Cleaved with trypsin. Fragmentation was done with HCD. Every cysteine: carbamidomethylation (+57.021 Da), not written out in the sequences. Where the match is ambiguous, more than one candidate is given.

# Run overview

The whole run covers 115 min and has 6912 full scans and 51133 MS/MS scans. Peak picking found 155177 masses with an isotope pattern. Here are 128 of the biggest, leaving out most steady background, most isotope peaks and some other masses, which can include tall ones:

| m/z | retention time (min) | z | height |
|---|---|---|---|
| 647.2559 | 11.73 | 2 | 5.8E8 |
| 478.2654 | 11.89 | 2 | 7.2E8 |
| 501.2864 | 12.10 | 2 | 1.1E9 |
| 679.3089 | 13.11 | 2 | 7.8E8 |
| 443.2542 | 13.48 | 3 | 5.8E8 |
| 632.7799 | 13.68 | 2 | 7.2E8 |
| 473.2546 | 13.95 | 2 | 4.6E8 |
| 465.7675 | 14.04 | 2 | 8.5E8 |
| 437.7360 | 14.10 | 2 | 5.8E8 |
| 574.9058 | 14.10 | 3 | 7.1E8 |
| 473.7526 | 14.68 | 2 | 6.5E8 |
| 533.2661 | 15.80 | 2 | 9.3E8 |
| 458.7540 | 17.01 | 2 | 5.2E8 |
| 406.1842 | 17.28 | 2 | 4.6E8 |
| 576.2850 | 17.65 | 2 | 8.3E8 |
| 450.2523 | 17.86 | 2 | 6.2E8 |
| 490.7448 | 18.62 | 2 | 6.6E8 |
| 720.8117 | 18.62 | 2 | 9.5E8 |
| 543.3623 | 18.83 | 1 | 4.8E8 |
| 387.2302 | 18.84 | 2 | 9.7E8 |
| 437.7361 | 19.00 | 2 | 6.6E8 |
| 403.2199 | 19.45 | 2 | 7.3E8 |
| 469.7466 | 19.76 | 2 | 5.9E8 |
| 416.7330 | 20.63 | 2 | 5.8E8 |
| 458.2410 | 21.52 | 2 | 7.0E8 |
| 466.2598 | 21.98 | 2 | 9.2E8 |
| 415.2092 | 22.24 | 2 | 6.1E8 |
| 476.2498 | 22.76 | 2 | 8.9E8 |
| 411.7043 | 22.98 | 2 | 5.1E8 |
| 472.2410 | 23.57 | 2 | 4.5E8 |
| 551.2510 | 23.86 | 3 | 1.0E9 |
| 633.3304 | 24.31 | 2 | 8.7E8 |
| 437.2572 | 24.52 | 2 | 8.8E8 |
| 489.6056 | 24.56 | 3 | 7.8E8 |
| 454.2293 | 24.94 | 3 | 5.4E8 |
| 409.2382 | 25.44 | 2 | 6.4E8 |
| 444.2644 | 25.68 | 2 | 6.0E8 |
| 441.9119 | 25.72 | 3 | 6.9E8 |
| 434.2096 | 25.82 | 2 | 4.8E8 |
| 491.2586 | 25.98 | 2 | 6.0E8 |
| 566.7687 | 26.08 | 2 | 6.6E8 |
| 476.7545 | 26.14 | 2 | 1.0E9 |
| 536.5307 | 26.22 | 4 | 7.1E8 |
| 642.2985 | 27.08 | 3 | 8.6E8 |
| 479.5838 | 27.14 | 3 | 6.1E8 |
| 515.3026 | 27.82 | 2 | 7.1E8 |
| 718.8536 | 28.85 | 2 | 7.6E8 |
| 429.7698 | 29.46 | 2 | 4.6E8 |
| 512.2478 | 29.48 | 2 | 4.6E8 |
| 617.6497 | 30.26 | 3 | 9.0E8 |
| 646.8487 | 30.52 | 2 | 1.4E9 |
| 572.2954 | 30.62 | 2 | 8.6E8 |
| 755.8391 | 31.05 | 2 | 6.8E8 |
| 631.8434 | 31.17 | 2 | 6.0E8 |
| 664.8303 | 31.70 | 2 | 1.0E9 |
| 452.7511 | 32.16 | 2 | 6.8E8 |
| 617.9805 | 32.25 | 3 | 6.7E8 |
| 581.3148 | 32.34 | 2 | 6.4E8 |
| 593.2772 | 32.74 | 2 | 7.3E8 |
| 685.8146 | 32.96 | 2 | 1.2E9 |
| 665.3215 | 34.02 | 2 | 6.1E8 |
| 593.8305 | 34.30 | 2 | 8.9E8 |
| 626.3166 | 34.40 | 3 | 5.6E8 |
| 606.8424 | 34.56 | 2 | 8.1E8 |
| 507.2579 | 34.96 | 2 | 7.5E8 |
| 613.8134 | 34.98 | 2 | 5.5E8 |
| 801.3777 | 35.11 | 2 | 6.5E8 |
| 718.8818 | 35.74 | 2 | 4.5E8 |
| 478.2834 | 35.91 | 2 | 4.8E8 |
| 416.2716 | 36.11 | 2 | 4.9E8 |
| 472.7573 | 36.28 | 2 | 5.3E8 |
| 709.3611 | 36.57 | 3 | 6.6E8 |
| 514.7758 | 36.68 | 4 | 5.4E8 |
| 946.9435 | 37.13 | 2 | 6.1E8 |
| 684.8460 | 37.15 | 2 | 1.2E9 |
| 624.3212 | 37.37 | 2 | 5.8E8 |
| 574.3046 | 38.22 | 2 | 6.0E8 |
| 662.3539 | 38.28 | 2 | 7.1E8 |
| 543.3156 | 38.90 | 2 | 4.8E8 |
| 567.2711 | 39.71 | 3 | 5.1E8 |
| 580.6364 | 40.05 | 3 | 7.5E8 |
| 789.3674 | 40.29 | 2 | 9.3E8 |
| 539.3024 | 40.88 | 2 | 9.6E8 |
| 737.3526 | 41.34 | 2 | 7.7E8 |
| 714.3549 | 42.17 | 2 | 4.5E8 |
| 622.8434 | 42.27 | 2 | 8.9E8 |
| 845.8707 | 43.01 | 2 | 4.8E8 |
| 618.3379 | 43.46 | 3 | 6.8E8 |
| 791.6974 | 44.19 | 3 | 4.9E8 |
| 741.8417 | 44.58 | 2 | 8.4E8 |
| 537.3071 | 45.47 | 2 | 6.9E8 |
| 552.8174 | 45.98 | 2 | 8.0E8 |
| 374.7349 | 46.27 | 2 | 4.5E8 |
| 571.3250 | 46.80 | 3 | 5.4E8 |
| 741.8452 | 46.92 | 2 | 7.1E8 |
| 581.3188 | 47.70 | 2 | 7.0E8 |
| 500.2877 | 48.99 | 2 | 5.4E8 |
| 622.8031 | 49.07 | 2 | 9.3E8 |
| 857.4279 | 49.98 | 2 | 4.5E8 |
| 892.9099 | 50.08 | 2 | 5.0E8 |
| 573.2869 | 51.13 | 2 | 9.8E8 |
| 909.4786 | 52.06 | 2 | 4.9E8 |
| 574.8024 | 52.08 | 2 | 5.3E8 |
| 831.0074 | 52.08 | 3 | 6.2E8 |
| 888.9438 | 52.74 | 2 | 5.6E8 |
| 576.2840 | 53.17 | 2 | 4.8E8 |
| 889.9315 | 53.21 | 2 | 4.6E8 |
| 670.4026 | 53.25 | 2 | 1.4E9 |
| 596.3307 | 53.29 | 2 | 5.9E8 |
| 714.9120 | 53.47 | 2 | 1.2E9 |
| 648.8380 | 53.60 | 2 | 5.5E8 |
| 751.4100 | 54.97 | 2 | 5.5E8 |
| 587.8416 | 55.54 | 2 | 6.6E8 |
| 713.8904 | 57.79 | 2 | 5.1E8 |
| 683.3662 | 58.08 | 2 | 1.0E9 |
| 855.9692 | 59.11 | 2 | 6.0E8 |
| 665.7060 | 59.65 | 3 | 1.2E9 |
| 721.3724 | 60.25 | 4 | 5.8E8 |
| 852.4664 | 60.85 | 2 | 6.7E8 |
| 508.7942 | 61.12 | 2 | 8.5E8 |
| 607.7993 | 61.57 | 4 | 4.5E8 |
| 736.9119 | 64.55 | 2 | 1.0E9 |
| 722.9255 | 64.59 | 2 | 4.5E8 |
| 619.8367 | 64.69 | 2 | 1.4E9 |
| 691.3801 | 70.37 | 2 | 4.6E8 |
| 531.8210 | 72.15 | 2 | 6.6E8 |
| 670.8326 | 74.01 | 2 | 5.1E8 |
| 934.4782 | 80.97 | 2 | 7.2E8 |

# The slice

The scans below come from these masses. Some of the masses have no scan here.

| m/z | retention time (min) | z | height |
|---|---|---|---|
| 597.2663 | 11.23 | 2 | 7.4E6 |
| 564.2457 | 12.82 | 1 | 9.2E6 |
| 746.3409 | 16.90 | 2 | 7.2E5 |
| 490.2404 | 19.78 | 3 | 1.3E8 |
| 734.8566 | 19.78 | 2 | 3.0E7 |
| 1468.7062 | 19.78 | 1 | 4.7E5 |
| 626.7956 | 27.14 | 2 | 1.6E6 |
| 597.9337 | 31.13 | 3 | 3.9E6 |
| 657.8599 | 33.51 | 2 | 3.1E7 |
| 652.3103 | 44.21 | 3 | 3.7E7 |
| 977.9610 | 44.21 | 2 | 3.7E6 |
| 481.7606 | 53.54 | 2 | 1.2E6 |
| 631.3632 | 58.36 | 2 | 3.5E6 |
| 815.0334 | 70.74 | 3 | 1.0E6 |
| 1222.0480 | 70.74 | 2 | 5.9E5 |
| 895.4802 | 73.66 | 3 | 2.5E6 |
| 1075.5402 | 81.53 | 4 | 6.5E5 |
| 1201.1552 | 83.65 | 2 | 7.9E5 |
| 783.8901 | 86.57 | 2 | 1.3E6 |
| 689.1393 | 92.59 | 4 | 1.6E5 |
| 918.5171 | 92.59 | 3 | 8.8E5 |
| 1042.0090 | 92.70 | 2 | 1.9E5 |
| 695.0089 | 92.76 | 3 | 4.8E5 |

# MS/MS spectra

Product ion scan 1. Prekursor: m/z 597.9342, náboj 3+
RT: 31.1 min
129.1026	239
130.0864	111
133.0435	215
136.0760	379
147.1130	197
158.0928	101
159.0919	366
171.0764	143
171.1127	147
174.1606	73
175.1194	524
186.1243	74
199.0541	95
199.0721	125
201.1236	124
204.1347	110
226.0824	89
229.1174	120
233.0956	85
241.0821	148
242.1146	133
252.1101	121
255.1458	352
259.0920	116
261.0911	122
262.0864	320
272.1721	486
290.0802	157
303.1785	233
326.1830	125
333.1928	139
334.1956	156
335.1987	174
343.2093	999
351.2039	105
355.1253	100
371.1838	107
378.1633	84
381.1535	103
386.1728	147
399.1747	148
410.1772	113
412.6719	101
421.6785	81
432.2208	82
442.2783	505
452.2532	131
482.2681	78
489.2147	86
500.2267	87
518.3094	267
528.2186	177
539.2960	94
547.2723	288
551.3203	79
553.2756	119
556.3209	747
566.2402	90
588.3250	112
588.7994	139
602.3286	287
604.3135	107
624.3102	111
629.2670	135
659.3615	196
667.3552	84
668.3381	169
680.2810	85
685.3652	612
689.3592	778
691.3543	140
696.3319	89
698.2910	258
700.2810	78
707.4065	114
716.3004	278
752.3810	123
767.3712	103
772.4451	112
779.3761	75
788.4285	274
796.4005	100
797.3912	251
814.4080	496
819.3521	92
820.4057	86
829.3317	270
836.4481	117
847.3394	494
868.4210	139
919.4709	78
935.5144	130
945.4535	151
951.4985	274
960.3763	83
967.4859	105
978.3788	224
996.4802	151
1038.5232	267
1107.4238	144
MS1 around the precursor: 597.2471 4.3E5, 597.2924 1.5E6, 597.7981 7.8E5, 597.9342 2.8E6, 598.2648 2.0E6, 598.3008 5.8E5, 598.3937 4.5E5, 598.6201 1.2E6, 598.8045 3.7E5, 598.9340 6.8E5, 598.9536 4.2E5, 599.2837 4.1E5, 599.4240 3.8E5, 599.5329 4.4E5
Hits: {"FGGHETSMMEENVAPR": 0.99}
Fragment ions: {"343.2093": "y3", "556.3209": "y5", "685.3652": "y6", "175.1194": "y1", "442.2783": "y4", "814.4080": "y7", "847.3394": "b8", "272.1721": "y2", "255.1458": "y2-17", "716.3004": "b7", "829.3317": "b8-18", "698.2910": "b7-18", "978.3788": "b9", "528.2186": "b5", "668.3381": "y6-17", "945.4535": "y8", "241.0821": "internal EE-18", "399.1747": "b4", "171.1127": "internal VA", "1107.4238": "b10", "629.2670": "b6", "326.1830": "y3-17", "261.0911": "internal ME", "252.1101": "internal GGH", "259.0920": "internal EE", "371.1838": "a4", "381.1535": "internal GGHE", "158.0928": "y1-17", "796.4005": "y7-18", "539.2960": "y5-17", "819.3521": "a8", "500.2267": "a5", "233.0956": "internal ME-28", "667.3552": "y6-18", "960.3763": "b9-18"}

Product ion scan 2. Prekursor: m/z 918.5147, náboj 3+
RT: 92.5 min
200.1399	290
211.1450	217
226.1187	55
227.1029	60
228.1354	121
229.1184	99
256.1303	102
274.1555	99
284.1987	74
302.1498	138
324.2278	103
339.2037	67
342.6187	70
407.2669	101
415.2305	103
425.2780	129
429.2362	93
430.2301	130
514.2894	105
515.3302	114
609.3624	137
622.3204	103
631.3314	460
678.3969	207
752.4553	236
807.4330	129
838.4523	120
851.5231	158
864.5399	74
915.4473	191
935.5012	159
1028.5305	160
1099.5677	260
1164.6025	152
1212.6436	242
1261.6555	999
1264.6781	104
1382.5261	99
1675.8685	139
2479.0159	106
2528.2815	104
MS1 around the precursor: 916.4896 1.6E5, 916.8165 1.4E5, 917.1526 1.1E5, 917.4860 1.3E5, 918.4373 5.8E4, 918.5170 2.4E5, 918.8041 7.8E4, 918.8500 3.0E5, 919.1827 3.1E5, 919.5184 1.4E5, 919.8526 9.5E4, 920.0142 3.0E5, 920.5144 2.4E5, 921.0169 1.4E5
Hits: {"NIPIITLVDVPGFLPGTAQEYGGIIR": 0.90}
Fragment ions: {"1261.6555": "y12", "631.3314": "y12^2+", "200.1399": "a2", "211.1450": "internal IP", "678.3969": "y6", "935.5012": "y8", "1164.6025": "y11", "1675.8685": "y16", "302.1498": "internal PGF", "807.4330": "y7", "425.2780": "internal PIIT", "228.1354": "b2", "838.4523": "y16^2+", "515.3302": "y5", "622.3204": "y12-18^2+", "324.2278": "internal IPI", "256.1303": "internal PGT", "429.2362": "internal TLVD", "864.5399": "b8", "284.1987": "internal GII"}

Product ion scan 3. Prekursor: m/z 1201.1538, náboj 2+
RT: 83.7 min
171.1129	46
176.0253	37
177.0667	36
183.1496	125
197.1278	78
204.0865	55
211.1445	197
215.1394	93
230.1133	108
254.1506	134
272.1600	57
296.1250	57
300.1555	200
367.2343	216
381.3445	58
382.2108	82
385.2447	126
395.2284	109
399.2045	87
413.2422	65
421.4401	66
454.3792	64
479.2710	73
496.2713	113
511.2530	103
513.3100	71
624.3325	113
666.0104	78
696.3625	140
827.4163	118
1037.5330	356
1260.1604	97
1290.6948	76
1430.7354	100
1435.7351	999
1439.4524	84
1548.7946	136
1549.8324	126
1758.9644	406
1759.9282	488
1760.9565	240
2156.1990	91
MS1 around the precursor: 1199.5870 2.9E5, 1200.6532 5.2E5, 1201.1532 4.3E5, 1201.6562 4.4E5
Hits: {"EIGITQPIIPGIMPIMGYESIK via the M+1 peak": 0.90}
Fragment ions: {"1435.7351": "y13", "1758.9644": "y16", "1037.5330": "y9", "300.1555": "b3", "211.1445": "internal PI", "696.3625": "y6", "1548.7946": "y14", "385.2447": "a4", "183.1496": "internal PI-28", "496.2713": "b5-18", "624.3325": "b6-18", "395.2284": "b4-18", "230.1133": "internal TQ", "215.1394": "a2", "399.2045": "internal PGIM", "413.2422": "b4", "272.1600": "a3", "171.1129": "internal IG"}

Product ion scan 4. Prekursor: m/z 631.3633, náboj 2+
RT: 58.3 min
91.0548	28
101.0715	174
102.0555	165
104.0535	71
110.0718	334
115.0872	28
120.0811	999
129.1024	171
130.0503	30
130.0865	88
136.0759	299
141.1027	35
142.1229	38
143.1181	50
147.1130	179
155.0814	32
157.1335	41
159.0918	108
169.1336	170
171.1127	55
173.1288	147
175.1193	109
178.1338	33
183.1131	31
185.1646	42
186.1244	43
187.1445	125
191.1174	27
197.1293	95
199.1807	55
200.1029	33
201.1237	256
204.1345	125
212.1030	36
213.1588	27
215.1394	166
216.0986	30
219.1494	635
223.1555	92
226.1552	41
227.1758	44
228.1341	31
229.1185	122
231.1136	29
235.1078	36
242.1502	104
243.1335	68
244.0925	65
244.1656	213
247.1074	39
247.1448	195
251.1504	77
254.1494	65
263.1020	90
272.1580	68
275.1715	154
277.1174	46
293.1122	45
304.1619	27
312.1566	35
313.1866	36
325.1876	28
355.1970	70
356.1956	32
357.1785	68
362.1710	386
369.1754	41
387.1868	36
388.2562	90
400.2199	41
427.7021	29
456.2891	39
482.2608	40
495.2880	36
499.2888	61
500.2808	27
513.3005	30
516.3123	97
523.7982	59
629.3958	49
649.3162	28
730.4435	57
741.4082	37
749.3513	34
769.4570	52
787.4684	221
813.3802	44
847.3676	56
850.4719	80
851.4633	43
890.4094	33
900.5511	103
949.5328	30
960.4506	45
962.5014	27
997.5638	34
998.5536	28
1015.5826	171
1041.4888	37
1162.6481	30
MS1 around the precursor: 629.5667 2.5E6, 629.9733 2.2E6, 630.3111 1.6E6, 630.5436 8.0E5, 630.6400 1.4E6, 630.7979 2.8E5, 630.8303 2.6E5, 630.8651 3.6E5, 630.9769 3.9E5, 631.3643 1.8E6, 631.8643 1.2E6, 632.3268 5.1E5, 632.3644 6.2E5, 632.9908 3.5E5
Hits: {"VFDLGTIQLAGK": 0.99}
Fragment ions: {"120.0811": "immonium F", "219.1494": "a2", "362.1710": "b3", "201.1237": "internal DL-28", "787.4684": "y8", "247.1448": "b2", "147.1130": "y1", "101.0715": "immonium Q", "129.1024": "y1-18", "1015.5826": "y10", "215.1394": "internal TI", "275.1715": "y3", "204.1345": "y2", "187.1445": "internal TI-28", "229.1185": "internal DL", "242.1502": "internal IQ", "900.5511": "y9", "516.3123": "y5", "197.1293": "internal TI-18", "263.1020": "internal FD", "388.2562": "y4", "130.0865": "y1-17", "499.2888": "y5-17", "730.4435": "y7", "171.1127": "internal LG", "769.4570": "y8-18", "143.1181": "internal LG-28", "629.3958": "y6", "186.1244": "y2-18", "400.2199": "internal GTIQ", "387.1868": "internal DLGT", "235.1078": "internal FD-28", "313.1866": "internal QLA", "997.5638": "y10-18", "1162.6481": "y11", "998.5536": "y10-17"}

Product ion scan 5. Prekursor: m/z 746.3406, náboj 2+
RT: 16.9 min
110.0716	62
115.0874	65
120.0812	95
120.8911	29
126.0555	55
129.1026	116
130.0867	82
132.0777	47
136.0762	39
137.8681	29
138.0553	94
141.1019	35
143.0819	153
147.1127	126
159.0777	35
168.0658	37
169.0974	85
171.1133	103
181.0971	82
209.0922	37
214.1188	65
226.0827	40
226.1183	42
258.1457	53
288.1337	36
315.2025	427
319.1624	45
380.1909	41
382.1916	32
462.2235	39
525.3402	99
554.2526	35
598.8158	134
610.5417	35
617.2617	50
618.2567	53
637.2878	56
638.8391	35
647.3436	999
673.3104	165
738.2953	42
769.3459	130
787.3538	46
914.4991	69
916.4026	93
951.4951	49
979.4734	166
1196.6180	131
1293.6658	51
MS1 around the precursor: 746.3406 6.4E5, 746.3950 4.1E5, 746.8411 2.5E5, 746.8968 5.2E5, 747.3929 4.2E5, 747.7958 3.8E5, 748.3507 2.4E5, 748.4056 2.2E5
Hits: {"AAASFQENPQEDGK": 0.99}
Fragment ions: {"673.3104": "y6", "143.0819": "b2", "769.3459": "y7-18", "147.1127": "y1", "129.1026": "y1-18", "120.0812": "immonium F", "916.4026": "b9", "130.0867": "y1-17", "115.0874": "a2", "214.1188": "b3", "787.3538": "y7", "319.1624": "y3"}

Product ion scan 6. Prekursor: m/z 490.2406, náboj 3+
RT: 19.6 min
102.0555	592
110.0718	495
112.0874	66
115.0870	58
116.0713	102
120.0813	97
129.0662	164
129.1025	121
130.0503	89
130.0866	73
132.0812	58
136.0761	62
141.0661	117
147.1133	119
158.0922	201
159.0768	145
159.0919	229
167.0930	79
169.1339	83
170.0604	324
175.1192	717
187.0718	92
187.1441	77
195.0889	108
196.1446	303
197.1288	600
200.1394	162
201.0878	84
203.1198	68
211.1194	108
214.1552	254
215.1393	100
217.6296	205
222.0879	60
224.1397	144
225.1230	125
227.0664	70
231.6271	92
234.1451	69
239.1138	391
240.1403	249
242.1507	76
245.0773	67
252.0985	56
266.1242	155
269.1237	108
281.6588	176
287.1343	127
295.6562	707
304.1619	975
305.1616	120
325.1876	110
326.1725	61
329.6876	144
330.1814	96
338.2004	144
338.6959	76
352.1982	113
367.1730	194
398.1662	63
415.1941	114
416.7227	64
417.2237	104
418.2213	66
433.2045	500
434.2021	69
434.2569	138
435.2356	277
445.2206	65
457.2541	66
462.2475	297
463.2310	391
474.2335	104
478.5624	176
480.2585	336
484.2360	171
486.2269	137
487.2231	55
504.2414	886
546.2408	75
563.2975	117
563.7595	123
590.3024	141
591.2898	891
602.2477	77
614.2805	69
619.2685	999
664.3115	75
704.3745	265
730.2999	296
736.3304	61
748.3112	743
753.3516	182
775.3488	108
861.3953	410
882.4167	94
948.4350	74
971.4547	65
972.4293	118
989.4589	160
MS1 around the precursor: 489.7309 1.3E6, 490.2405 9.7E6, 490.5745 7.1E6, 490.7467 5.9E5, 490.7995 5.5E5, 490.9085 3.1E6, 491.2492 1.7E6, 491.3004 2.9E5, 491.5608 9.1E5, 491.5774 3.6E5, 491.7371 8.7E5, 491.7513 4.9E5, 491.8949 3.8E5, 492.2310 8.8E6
Hits: {"QLTHQLEDAEER": 0.99}
Fragment ions: {"619.2685": "y5", "304.1619": "y2", "591.2898": "b5-17", "504.2414": "y4", "748.3112": "y6", "175.1192": "y1", "295.6562": "b5-18^2+", "197.1288": "internal LT-18", "102.0555": "immonium E", "433.2045": "y3", "110.0718": "immonium H", "861.3953": "y7", "463.2310": "b4-17", "239.1138": "internal TH", "480.2585": "b4", "462.2475": "b4-18", "730.2999": "y6-18", "704.3745": "b6-17", "214.1552": "a2", "158.0922": "y1-17", "367.1730": "internal THQ", "484.2360": "prec-18^3+", "989.4589": "y8", "266.1242": "internal HQ", "159.0768": "internal DA-28", "224.1397": "b2-18", "590.3024": "b5-18", "486.2269": "y4-18", "287.1343": "y2-17", "225.1230": "b2-17", "563.7595": "y9^2+", "972.4293": "y8-17", "415.1941": "y3-18", "352.1982": "b6-18^2+", "325.1876": "b3-18", "211.1194": "internal TH-28", "474.2335": "b8-18^2+", "215.1393": "internal LT", "231.6271": "b4-18^2+", "187.0718": "internal DA", "201.0878": "internal AE", "187.1441": "internal LT-28", "602.2477": "y5-17", "242.1507": "b2", "948.4350": "b8-17", "227.0664": "internal ED-18", "614.2805": "y10^2+", "245.0773": "internal ED", "112.0874": "immonium R-17", "416.7227": "b7-18^2+", "326.1725": "b3-17"}

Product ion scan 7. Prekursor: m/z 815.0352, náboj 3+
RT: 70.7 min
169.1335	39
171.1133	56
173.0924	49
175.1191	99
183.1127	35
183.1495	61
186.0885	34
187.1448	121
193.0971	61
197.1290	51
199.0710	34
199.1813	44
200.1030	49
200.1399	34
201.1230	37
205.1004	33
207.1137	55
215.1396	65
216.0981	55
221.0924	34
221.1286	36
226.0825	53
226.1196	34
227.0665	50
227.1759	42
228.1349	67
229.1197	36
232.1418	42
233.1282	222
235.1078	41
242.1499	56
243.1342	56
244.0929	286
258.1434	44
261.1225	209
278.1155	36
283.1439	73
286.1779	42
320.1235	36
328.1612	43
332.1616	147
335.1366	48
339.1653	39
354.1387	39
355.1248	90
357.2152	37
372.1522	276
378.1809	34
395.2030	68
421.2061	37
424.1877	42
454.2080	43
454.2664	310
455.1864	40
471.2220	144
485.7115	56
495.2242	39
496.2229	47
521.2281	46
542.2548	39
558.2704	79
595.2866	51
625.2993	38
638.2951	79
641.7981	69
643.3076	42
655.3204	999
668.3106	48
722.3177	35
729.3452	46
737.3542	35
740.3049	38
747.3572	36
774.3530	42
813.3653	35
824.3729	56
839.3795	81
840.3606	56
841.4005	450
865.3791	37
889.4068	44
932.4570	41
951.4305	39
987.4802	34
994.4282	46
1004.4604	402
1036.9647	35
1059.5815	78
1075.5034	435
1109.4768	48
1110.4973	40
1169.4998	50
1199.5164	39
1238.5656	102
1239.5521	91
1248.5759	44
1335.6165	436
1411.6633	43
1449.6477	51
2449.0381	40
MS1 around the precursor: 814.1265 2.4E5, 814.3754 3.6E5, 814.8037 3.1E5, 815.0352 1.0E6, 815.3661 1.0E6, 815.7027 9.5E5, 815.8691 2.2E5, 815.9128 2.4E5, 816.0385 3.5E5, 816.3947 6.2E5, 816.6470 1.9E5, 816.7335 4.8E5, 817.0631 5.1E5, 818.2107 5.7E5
Hits: {"DQQVATMGYNPYAYWPYYGR": 0.99}
Fragment ions: {"655.3204": "y5", "841.4005": "y6", "1335.6165": "y10", "1075.5034": "y8", "1004.4604": "y7", "244.0929": "b2", "372.1522": "b3", "233.1282": "internal PY-28", "261.1225": "internal PY", "332.1616": "internal PYA", "471.2220": "b4", "1238.5656": "y9", "175.1191": "y1", "355.1248": "b3-17", "638.2951": "y5-17", "558.2704": "y4", "395.2030": "y3", "228.1349": "internal QV", "193.0971": "internal GY-28", "824.3729": "y6-17", "171.1133": "internal VA", "216.0981": "a2", "207.1137": "internal YA-28", "226.0825": "b2-18", "1449.6477": "y11", "227.0665": "b2-17", "173.0924": "internal AT", "335.1366": "internal GYN", "668.3106": "y10^2+", "994.4282": "b9", "328.1612": "y5^2+", "424.1877": "internal PYY", "774.3530": "b7", "232.1418": "y2", "643.3076": "b6", "235.1078": "internal YA", "354.1387": "b3-18", "495.2242": "internal PYAY", "542.2548": "b5", "951.4305": "y15^2+", "625.2993": "b6-18", "421.2061": "y6^2+", "278.1155": "internal YN", "813.3653": "b8-18", "378.1809": "y3-17", "200.1399": "internal QV-28", "221.0924": "internal GY"}

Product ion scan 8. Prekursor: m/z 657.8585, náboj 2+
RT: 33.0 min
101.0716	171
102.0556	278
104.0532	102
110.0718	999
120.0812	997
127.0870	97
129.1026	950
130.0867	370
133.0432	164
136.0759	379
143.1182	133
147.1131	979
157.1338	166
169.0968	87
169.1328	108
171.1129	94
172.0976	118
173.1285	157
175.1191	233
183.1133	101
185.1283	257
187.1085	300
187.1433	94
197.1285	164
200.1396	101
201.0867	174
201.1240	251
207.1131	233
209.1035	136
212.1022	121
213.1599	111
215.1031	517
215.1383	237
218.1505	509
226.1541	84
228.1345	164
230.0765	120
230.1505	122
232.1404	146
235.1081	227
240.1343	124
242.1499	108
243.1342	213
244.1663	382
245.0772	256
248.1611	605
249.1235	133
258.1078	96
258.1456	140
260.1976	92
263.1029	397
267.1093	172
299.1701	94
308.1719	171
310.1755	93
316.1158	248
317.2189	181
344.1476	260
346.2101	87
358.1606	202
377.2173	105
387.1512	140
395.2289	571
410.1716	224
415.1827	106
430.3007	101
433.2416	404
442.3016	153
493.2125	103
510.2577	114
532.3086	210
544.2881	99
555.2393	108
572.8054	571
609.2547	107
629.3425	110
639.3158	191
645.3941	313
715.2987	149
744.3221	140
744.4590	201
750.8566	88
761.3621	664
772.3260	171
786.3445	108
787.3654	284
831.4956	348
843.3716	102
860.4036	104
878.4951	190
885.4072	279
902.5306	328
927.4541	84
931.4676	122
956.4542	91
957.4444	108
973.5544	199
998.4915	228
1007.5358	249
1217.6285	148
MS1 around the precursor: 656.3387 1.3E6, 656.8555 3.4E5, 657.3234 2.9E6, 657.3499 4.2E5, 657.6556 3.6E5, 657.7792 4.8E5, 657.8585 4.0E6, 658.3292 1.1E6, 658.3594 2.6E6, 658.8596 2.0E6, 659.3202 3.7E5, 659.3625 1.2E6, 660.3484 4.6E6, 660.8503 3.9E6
Hits: {"VAHEGDYLLVAK": 0.99}
Fragment ions: {"110.0718": "immonium H", "147.1131": "y1", "129.1026": "y1-18", "572.8054": "y10^2+", "218.1505": "y2", "136.0759": "immonium Y", "130.0867": "y1-17", "885.4072": "b8", "102.0556": "immonium E", "201.1240": "y2-17", "1007.5358": "y9", "998.4915": "b9", "878.4951": "y8", "317.2189": "y3", "308.1719": "b3", "772.3260": "b7", "143.1182": "a2", "609.2547": "b6", "200.1396": "y2-18", "430.3007": "y4", "171.1129": "b2"}

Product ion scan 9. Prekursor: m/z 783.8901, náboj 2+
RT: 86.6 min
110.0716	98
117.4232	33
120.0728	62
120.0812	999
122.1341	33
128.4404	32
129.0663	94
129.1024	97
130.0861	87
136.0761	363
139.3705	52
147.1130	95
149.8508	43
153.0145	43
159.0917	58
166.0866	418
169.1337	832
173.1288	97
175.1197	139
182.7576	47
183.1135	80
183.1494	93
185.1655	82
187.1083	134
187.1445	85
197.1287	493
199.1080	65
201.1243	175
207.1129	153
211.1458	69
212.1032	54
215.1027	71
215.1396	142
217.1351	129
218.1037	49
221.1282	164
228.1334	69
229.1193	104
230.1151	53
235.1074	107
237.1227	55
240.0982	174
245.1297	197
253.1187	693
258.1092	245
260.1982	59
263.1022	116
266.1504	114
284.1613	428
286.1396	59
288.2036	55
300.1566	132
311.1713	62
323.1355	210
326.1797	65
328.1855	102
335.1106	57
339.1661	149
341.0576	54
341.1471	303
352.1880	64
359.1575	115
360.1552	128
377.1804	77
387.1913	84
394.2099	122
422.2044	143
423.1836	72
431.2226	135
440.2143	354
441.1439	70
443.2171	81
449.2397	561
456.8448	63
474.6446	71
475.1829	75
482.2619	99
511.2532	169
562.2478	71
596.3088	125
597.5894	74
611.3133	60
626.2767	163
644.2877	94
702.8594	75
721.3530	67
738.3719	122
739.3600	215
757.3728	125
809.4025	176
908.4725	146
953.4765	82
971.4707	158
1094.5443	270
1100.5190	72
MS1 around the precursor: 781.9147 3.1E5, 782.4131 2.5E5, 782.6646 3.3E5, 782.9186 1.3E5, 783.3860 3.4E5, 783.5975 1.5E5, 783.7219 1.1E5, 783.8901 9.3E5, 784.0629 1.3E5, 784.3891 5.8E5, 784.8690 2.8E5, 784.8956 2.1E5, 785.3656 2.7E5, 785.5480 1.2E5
Hits: {"EQTVADLVDFPVSF": 0.99}
Fragment ions: {"120.0812": "immonium F", "253.1187": "y2", "449.2397": "y4", "284.1613": "internal PVS", "166.0866": "y1", "440.2143": "b4-18", "341.1471": "b3-18", "258.1092": "b2", "739.3600": "b7-18", "240.0982": "b2-18", "511.2532": "b5-18", "626.2767": "b6-18", "971.4707": "b9", "300.1566": "internal ADL", "360.1552": "internal DFP", "596.3088": "y5", "757.3728": "b7", "359.1575": "b3", "266.1504": "internal PVS-18", "235.1074": "y2-18", "328.1855": "internal DLV", "644.2877": "b6", "387.1913": "internal TVAD", "443.2171": "internal DLVD", "1100.5190": "b10-18", "352.1880": "y3", "286.1396": "internal VAD", "230.1151": "a2"}

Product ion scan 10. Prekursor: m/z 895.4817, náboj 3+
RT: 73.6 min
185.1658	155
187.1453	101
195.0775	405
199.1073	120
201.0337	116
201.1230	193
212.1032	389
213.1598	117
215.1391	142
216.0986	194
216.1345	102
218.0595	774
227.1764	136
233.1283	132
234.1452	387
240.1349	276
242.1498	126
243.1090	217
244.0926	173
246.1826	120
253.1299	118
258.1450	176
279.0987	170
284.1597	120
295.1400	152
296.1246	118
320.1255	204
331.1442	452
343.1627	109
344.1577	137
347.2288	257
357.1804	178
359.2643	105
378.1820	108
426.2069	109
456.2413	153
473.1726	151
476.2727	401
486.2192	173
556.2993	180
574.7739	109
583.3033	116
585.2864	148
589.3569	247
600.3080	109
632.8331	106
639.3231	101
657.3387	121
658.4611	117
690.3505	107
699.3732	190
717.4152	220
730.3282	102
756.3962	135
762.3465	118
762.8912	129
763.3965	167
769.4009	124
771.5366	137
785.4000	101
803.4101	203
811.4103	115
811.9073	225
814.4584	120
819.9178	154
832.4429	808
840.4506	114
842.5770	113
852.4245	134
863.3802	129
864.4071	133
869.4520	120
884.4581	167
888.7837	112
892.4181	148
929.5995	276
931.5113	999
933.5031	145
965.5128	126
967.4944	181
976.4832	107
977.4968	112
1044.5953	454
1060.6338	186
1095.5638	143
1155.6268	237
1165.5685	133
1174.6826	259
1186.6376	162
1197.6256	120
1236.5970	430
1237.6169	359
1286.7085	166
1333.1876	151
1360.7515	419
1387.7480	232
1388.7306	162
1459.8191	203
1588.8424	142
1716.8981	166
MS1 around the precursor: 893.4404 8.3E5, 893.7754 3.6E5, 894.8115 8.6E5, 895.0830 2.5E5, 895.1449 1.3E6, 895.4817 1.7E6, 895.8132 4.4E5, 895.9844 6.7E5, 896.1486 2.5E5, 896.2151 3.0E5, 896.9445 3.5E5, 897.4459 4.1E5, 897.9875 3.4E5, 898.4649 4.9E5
Hits: {"NPTTGLFHVQSLTNQLVDQIEISK via the M+2 peak": 0.99}
Fragment ions: {"931.5113": "y8", "832.4429": "y7", "1044.5953": "y9", "195.0775": "b2-17", "476.2727": "y4", "212.1032": "b2", "234.1452": "y2", "347.2288": "y3", "589.3569": "y5", "1155.6268": "y10-17", "1387.7480": "y12", "811.9073": "b15-17^2+ 13C", "717.4152": "y6", "967.4944": "b9", "357.1804": "internal DQI", "486.2192": "internal DQIE", "1286.7085": "y11", "819.9178": "b15^2+", "295.1400": "b3-18", "1095.5638": "b10", "344.1577": "internal TNQ", "1165.5685": "b11-17", "296.1246": "b3-17", "811.4103": "b15-17^2+", "426.2069": "b8-17^2+", "343.1627": "internal VDQ", "690.3505": "b13-17^2+", "216.1345": "y2-18"}

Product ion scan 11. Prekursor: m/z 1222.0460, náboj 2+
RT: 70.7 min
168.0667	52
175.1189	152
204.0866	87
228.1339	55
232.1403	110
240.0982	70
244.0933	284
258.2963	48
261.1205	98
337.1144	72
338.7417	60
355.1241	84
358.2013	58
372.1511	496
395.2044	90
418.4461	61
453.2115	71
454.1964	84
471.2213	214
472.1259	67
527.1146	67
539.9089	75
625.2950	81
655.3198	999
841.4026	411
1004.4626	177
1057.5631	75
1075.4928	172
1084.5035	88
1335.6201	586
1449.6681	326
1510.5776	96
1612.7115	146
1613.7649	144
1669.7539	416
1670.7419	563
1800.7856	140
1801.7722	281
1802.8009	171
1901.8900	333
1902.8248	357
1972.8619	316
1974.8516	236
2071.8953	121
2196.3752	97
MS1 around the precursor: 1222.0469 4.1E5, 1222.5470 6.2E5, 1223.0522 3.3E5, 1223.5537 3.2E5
Same neutral mass as scan 7, in a different charge state and at about the same time. Recurring here: scan 7's y2, y3, y5, y6, y7, y8, y10 and y11.
Hits: {"DQQVATMGYNPYAYWPYYGR": 0.99}
Fragment ions: {"655.3198": "y5", "1335.6201": "y10", "372.1511": "b3", "1669.7539": "y13", "841.4026": "y6", "1449.6681": "y11", "1972.8619": "y16", "244.0933": "b2", "471.2213": "b4", "1004.4626": "y7", "1075.4928": "y8", "175.1189": "y1", "1612.7115": "y12", "1800.7856": "y14", "232.1403": "y2", "395.2044": "y3", "454.1964": "b4-17", "355.1241": "b3-17", "625.2950": "b6-18", "453.2115": "b4-18", "228.1339": "internal QV"}

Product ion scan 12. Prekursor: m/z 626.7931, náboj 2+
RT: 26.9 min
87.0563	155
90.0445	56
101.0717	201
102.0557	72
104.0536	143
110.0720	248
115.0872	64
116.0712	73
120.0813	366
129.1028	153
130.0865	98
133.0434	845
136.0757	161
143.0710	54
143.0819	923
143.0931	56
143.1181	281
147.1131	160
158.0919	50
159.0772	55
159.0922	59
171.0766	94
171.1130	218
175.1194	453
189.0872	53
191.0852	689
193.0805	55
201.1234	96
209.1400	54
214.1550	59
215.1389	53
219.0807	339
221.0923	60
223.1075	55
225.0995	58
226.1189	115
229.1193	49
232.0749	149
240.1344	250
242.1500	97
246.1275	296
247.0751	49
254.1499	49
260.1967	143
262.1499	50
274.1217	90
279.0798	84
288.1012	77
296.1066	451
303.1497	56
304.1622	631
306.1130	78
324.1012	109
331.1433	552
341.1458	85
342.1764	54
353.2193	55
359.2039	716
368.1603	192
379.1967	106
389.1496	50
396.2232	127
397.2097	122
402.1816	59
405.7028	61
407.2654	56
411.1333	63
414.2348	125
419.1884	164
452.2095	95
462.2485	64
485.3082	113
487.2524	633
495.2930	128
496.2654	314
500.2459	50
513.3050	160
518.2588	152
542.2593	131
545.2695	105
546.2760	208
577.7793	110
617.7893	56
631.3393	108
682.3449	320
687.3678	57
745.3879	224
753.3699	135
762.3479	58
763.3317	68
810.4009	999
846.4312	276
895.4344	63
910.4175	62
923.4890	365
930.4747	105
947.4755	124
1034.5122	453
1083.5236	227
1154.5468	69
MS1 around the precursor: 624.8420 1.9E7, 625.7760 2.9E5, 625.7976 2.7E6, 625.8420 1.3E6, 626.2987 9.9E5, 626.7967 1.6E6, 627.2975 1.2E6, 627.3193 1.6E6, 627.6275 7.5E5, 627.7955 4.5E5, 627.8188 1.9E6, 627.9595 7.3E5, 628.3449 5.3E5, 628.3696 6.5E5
Hits: {"SMSTTNLVDER": 0.90}
Fragment ions: {"191.0852": "a2", "304.1622": "y2", "1034.5122": "y9", "175.1194": "y1", "219.0807": "b2", "846.4312": "y7", "745.3879": "y6", "419.1884": "y3", "87.0563": "immonium N", "518.2588": "y4", "104.0536": "immonium M", "947.4755": "y8", "631.3393": "y5", "306.1130": "b3", "288.1012": "b3-18", "102.0557": "immonium E", "617.7893": "prec-18^2+", "158.0919": "y1-17", "389.1496": "b4-18", "500.2459": "y4-18"}
Probable second peptide in the scan: VACIGAWHPSR, 2+, precursor 627.32. Ions: b2 171.1130, y2 262.1499, b3 331.1433, y3 359.2039, y4 496.2654, y5 682.3449, y7 810.4009, y8 923.4890, y9 1083.5236

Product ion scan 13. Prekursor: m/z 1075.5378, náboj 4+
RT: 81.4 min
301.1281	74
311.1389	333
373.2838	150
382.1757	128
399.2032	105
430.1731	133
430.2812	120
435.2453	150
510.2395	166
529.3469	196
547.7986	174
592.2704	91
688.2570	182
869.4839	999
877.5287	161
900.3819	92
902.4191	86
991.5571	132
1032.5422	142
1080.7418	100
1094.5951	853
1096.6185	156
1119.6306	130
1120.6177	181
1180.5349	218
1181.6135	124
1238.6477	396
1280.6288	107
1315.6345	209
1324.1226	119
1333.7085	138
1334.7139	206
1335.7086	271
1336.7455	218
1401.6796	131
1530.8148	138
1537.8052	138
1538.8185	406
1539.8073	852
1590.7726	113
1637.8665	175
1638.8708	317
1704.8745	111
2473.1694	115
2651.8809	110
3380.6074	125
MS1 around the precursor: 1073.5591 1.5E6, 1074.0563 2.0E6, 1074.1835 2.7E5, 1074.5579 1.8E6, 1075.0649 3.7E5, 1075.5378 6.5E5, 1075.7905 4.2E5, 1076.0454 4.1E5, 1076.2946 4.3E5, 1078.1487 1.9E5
Hits: {"WNEEEPSQFAIQYFQHPVQISSLTSLGSPQPGADVLAAR via the M+1 peak": 0.40, "WNEEEPSQFAIQ[Deamidated]YFQHPVQISSLTSLGSPQPGADVLAAR": 0.15, "WNEEEPSQ[Deamidated]FAIQYFQHPVQISSLTSLGSPQPGADVLAAR": 0.10, "WNEEEPSQFAIQYFQ[Deamidated]HPVQISSLTSLGSPQPGADVLAAR": 0.10}
Either deamidation, or the instrument picked a heavier isotope.
Fragment ions for the first candidate: {"869.4839": "y9", "1094.5951": "y11", "1539.8073": "y16", "1238.6477": "y13", "311.1389": "internal YF", "1335.7086": "y14-17 13C", "1334.7139": "y14-17", "529.3469": "y5", "688.2570": "b5", "547.7986": "y11^2+", "435.2453": "y9^2+", "1333.7085": "y14-18", "430.1731": "b3", "1181.6135": "y12", "430.2812": "y4", "1704.8745": "y32-18^2+", "301.1281": "b2"}

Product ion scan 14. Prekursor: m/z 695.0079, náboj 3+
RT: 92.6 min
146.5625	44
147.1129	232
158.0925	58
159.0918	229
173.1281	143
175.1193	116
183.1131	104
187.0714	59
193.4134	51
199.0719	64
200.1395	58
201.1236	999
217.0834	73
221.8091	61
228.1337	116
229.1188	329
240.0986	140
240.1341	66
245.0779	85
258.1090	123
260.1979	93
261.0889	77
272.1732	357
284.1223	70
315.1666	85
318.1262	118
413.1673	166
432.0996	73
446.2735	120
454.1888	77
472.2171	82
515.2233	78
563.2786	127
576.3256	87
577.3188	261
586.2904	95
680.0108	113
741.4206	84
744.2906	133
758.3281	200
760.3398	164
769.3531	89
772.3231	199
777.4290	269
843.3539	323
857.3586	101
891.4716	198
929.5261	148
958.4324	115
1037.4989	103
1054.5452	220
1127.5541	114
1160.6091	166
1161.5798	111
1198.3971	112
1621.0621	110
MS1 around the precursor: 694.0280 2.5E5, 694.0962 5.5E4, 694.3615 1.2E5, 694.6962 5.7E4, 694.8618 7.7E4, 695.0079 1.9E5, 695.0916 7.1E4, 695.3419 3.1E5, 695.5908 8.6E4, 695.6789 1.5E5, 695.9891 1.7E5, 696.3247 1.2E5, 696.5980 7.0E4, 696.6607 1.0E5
Hits: {"DIEQVDSEIYNSLMWIK": 0.99}
Fragment ions: {"201.1236": "a2", "229.1188": "b2", "777.4290": "y6", "577.3188": "y4", "147.1129": "y1", "159.0918": "immonium W", "1054.5452": "y8", "891.4716": "y7", "446.2735": "y3", "1037.4989": "y8-17", "260.1979": "y2", "315.1666": "internal NSL"}

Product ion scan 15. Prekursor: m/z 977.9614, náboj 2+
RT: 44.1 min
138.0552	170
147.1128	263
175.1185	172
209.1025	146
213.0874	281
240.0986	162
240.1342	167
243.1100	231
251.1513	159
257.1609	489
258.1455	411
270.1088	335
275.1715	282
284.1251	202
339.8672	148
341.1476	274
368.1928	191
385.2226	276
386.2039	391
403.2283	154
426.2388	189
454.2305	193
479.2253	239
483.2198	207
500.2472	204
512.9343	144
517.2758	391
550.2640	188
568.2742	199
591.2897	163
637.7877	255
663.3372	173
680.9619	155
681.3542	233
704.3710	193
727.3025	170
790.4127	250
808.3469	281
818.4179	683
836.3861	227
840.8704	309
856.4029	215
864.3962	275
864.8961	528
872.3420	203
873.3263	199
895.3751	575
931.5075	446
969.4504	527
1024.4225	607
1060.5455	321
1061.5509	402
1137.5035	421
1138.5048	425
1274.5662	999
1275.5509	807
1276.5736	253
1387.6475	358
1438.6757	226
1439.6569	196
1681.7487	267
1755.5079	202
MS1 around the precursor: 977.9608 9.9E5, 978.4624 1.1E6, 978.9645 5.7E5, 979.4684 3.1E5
Hits: {"GGLGPDALHLESCMNQQK": 0.99}
Fragment ions: {"1274.5662": "y10", "818.4179": "b9", "1024.4225": "y8", "895.3751": "y7", "864.8961": "y15^2+ 13C", "969.4504": "prec-17^2+", "257.1609": "y2-18", "931.5075": "b10", "1138.5048": "y9 13C", "1137.5035": "y9", "258.1455": "y2-17", "1061.5509": "b11 13C", "517.2758": "y4", "386.2039": "y3-17", "1387.6475": "y11", "270.1088": "internal GPD", "1060.5455": "b11", "840.8704": "b16^2+", "275.1715": "y2", "808.3469": "y6", "213.0874": "internal PD", "385.2226": "y3-18", "864.3962": "y15^2+", "341.1476": "internal GPDA", "147.1128": "y1", "637.7877": "y10^2+", "479.2253": "b6-18", "681.3542": "b8", "243.1100": "internal NQ", "500.2472": "y4-17", "284.1251": "internal PDA", "568.2742": "b7", "550.2640": "b7-18", "251.1513": "internal LH", "403.2283": "y3"}

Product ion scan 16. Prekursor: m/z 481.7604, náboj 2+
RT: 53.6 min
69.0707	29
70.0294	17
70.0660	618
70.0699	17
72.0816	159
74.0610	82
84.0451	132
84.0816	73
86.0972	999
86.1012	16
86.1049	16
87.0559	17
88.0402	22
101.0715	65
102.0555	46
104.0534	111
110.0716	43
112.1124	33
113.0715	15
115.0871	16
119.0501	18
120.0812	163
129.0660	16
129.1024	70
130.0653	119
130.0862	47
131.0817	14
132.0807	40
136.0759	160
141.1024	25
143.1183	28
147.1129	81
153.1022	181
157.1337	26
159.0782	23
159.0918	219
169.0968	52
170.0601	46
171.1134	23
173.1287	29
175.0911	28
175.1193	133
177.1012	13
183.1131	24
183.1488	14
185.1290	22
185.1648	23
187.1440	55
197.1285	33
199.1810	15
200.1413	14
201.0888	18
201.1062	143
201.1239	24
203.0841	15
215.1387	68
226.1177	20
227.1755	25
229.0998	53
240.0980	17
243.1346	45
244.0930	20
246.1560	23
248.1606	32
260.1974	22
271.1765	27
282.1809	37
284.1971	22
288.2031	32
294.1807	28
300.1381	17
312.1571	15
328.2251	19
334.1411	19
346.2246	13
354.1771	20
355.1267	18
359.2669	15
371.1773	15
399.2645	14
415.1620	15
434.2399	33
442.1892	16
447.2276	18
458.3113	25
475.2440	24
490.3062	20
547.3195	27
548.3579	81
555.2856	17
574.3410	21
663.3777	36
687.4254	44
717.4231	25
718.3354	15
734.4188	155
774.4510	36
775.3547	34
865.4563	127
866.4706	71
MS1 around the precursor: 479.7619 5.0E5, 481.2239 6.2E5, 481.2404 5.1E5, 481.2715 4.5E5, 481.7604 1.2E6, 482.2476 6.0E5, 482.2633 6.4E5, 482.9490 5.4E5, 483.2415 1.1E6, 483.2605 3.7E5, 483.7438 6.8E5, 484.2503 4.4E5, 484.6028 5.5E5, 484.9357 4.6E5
Hits: {"PMADFLLR": 0.80}
Fragment ions: {"86.0972": "immonium L/I", "70.0660": "immonium P", "120.0812": "immonium F", "734.4188": "y6", "201.1062": "a2", "175.1193": "y1", "865.4563": "y7", "104.0534": "immonium M", "548.3579": "y4", "229.0998": "b2", "663.3777": "y5", "288.2031": "y2", "175.0911": "internal MA-28", "271.1765": "y2-17", "227.1755": "internal LL", "88.0402": "immonium D", "334.1411": "internal ADF", "300.1381": "b3", "203.0841": "internal MA", "415.1620": "b4", "199.1810": "internal LL-28"}

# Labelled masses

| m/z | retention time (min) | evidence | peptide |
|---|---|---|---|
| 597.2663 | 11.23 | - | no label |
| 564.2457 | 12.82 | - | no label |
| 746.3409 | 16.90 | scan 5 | AAASFQENPQEDGK |
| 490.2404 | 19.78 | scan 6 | QLTHQLEDAEER |
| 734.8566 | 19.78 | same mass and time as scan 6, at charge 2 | QLTHQLEDAEER |
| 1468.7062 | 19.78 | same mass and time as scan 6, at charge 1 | QLTHQLEDAEER |
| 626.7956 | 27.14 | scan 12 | SMSTTNLVDER |
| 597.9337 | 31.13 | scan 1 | FGGHETSMMEENVAPR |
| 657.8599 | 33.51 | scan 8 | VAHEGDYLLVAK |
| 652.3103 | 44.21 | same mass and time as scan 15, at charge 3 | GGLGPDALHLESCMNQQK |
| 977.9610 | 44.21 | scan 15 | GGLGPDALHLESCMNQQK |
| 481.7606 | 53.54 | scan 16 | PMADFLLR (uncertain) |
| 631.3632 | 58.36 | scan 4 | VFDLGTIQLAGK |
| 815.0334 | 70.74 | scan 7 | DQQVATMGYNPYAYWPYYGR |
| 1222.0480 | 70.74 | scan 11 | DQQVATMGYNPYAYWPYYGR |
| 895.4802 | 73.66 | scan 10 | NPTTGLFHVQSLTNQLVDQIEISK via the M+2 peak |
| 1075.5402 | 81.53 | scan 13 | WNEEEPSQFAIQYFQHPVQISSLTSLGSPQPGADVLAAR via the M+1 peak (only a guess) |
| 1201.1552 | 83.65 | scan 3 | EIGITQPIIPGIMPIMGYESIK via the M+1 peak |
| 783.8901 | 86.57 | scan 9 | EQTVADLVDFPVSF |
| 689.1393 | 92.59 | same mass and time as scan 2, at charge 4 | NIPIITLVDVPGFLPGTAQEYGGIIR |
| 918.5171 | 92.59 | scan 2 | NIPIITLVDVPGFLPGTAQEYGGIIR |
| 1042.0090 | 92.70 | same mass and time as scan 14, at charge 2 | DIEQVDSEIYNSLMWIK |
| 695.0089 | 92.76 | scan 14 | DIEQVDSEIYNSLMWIK |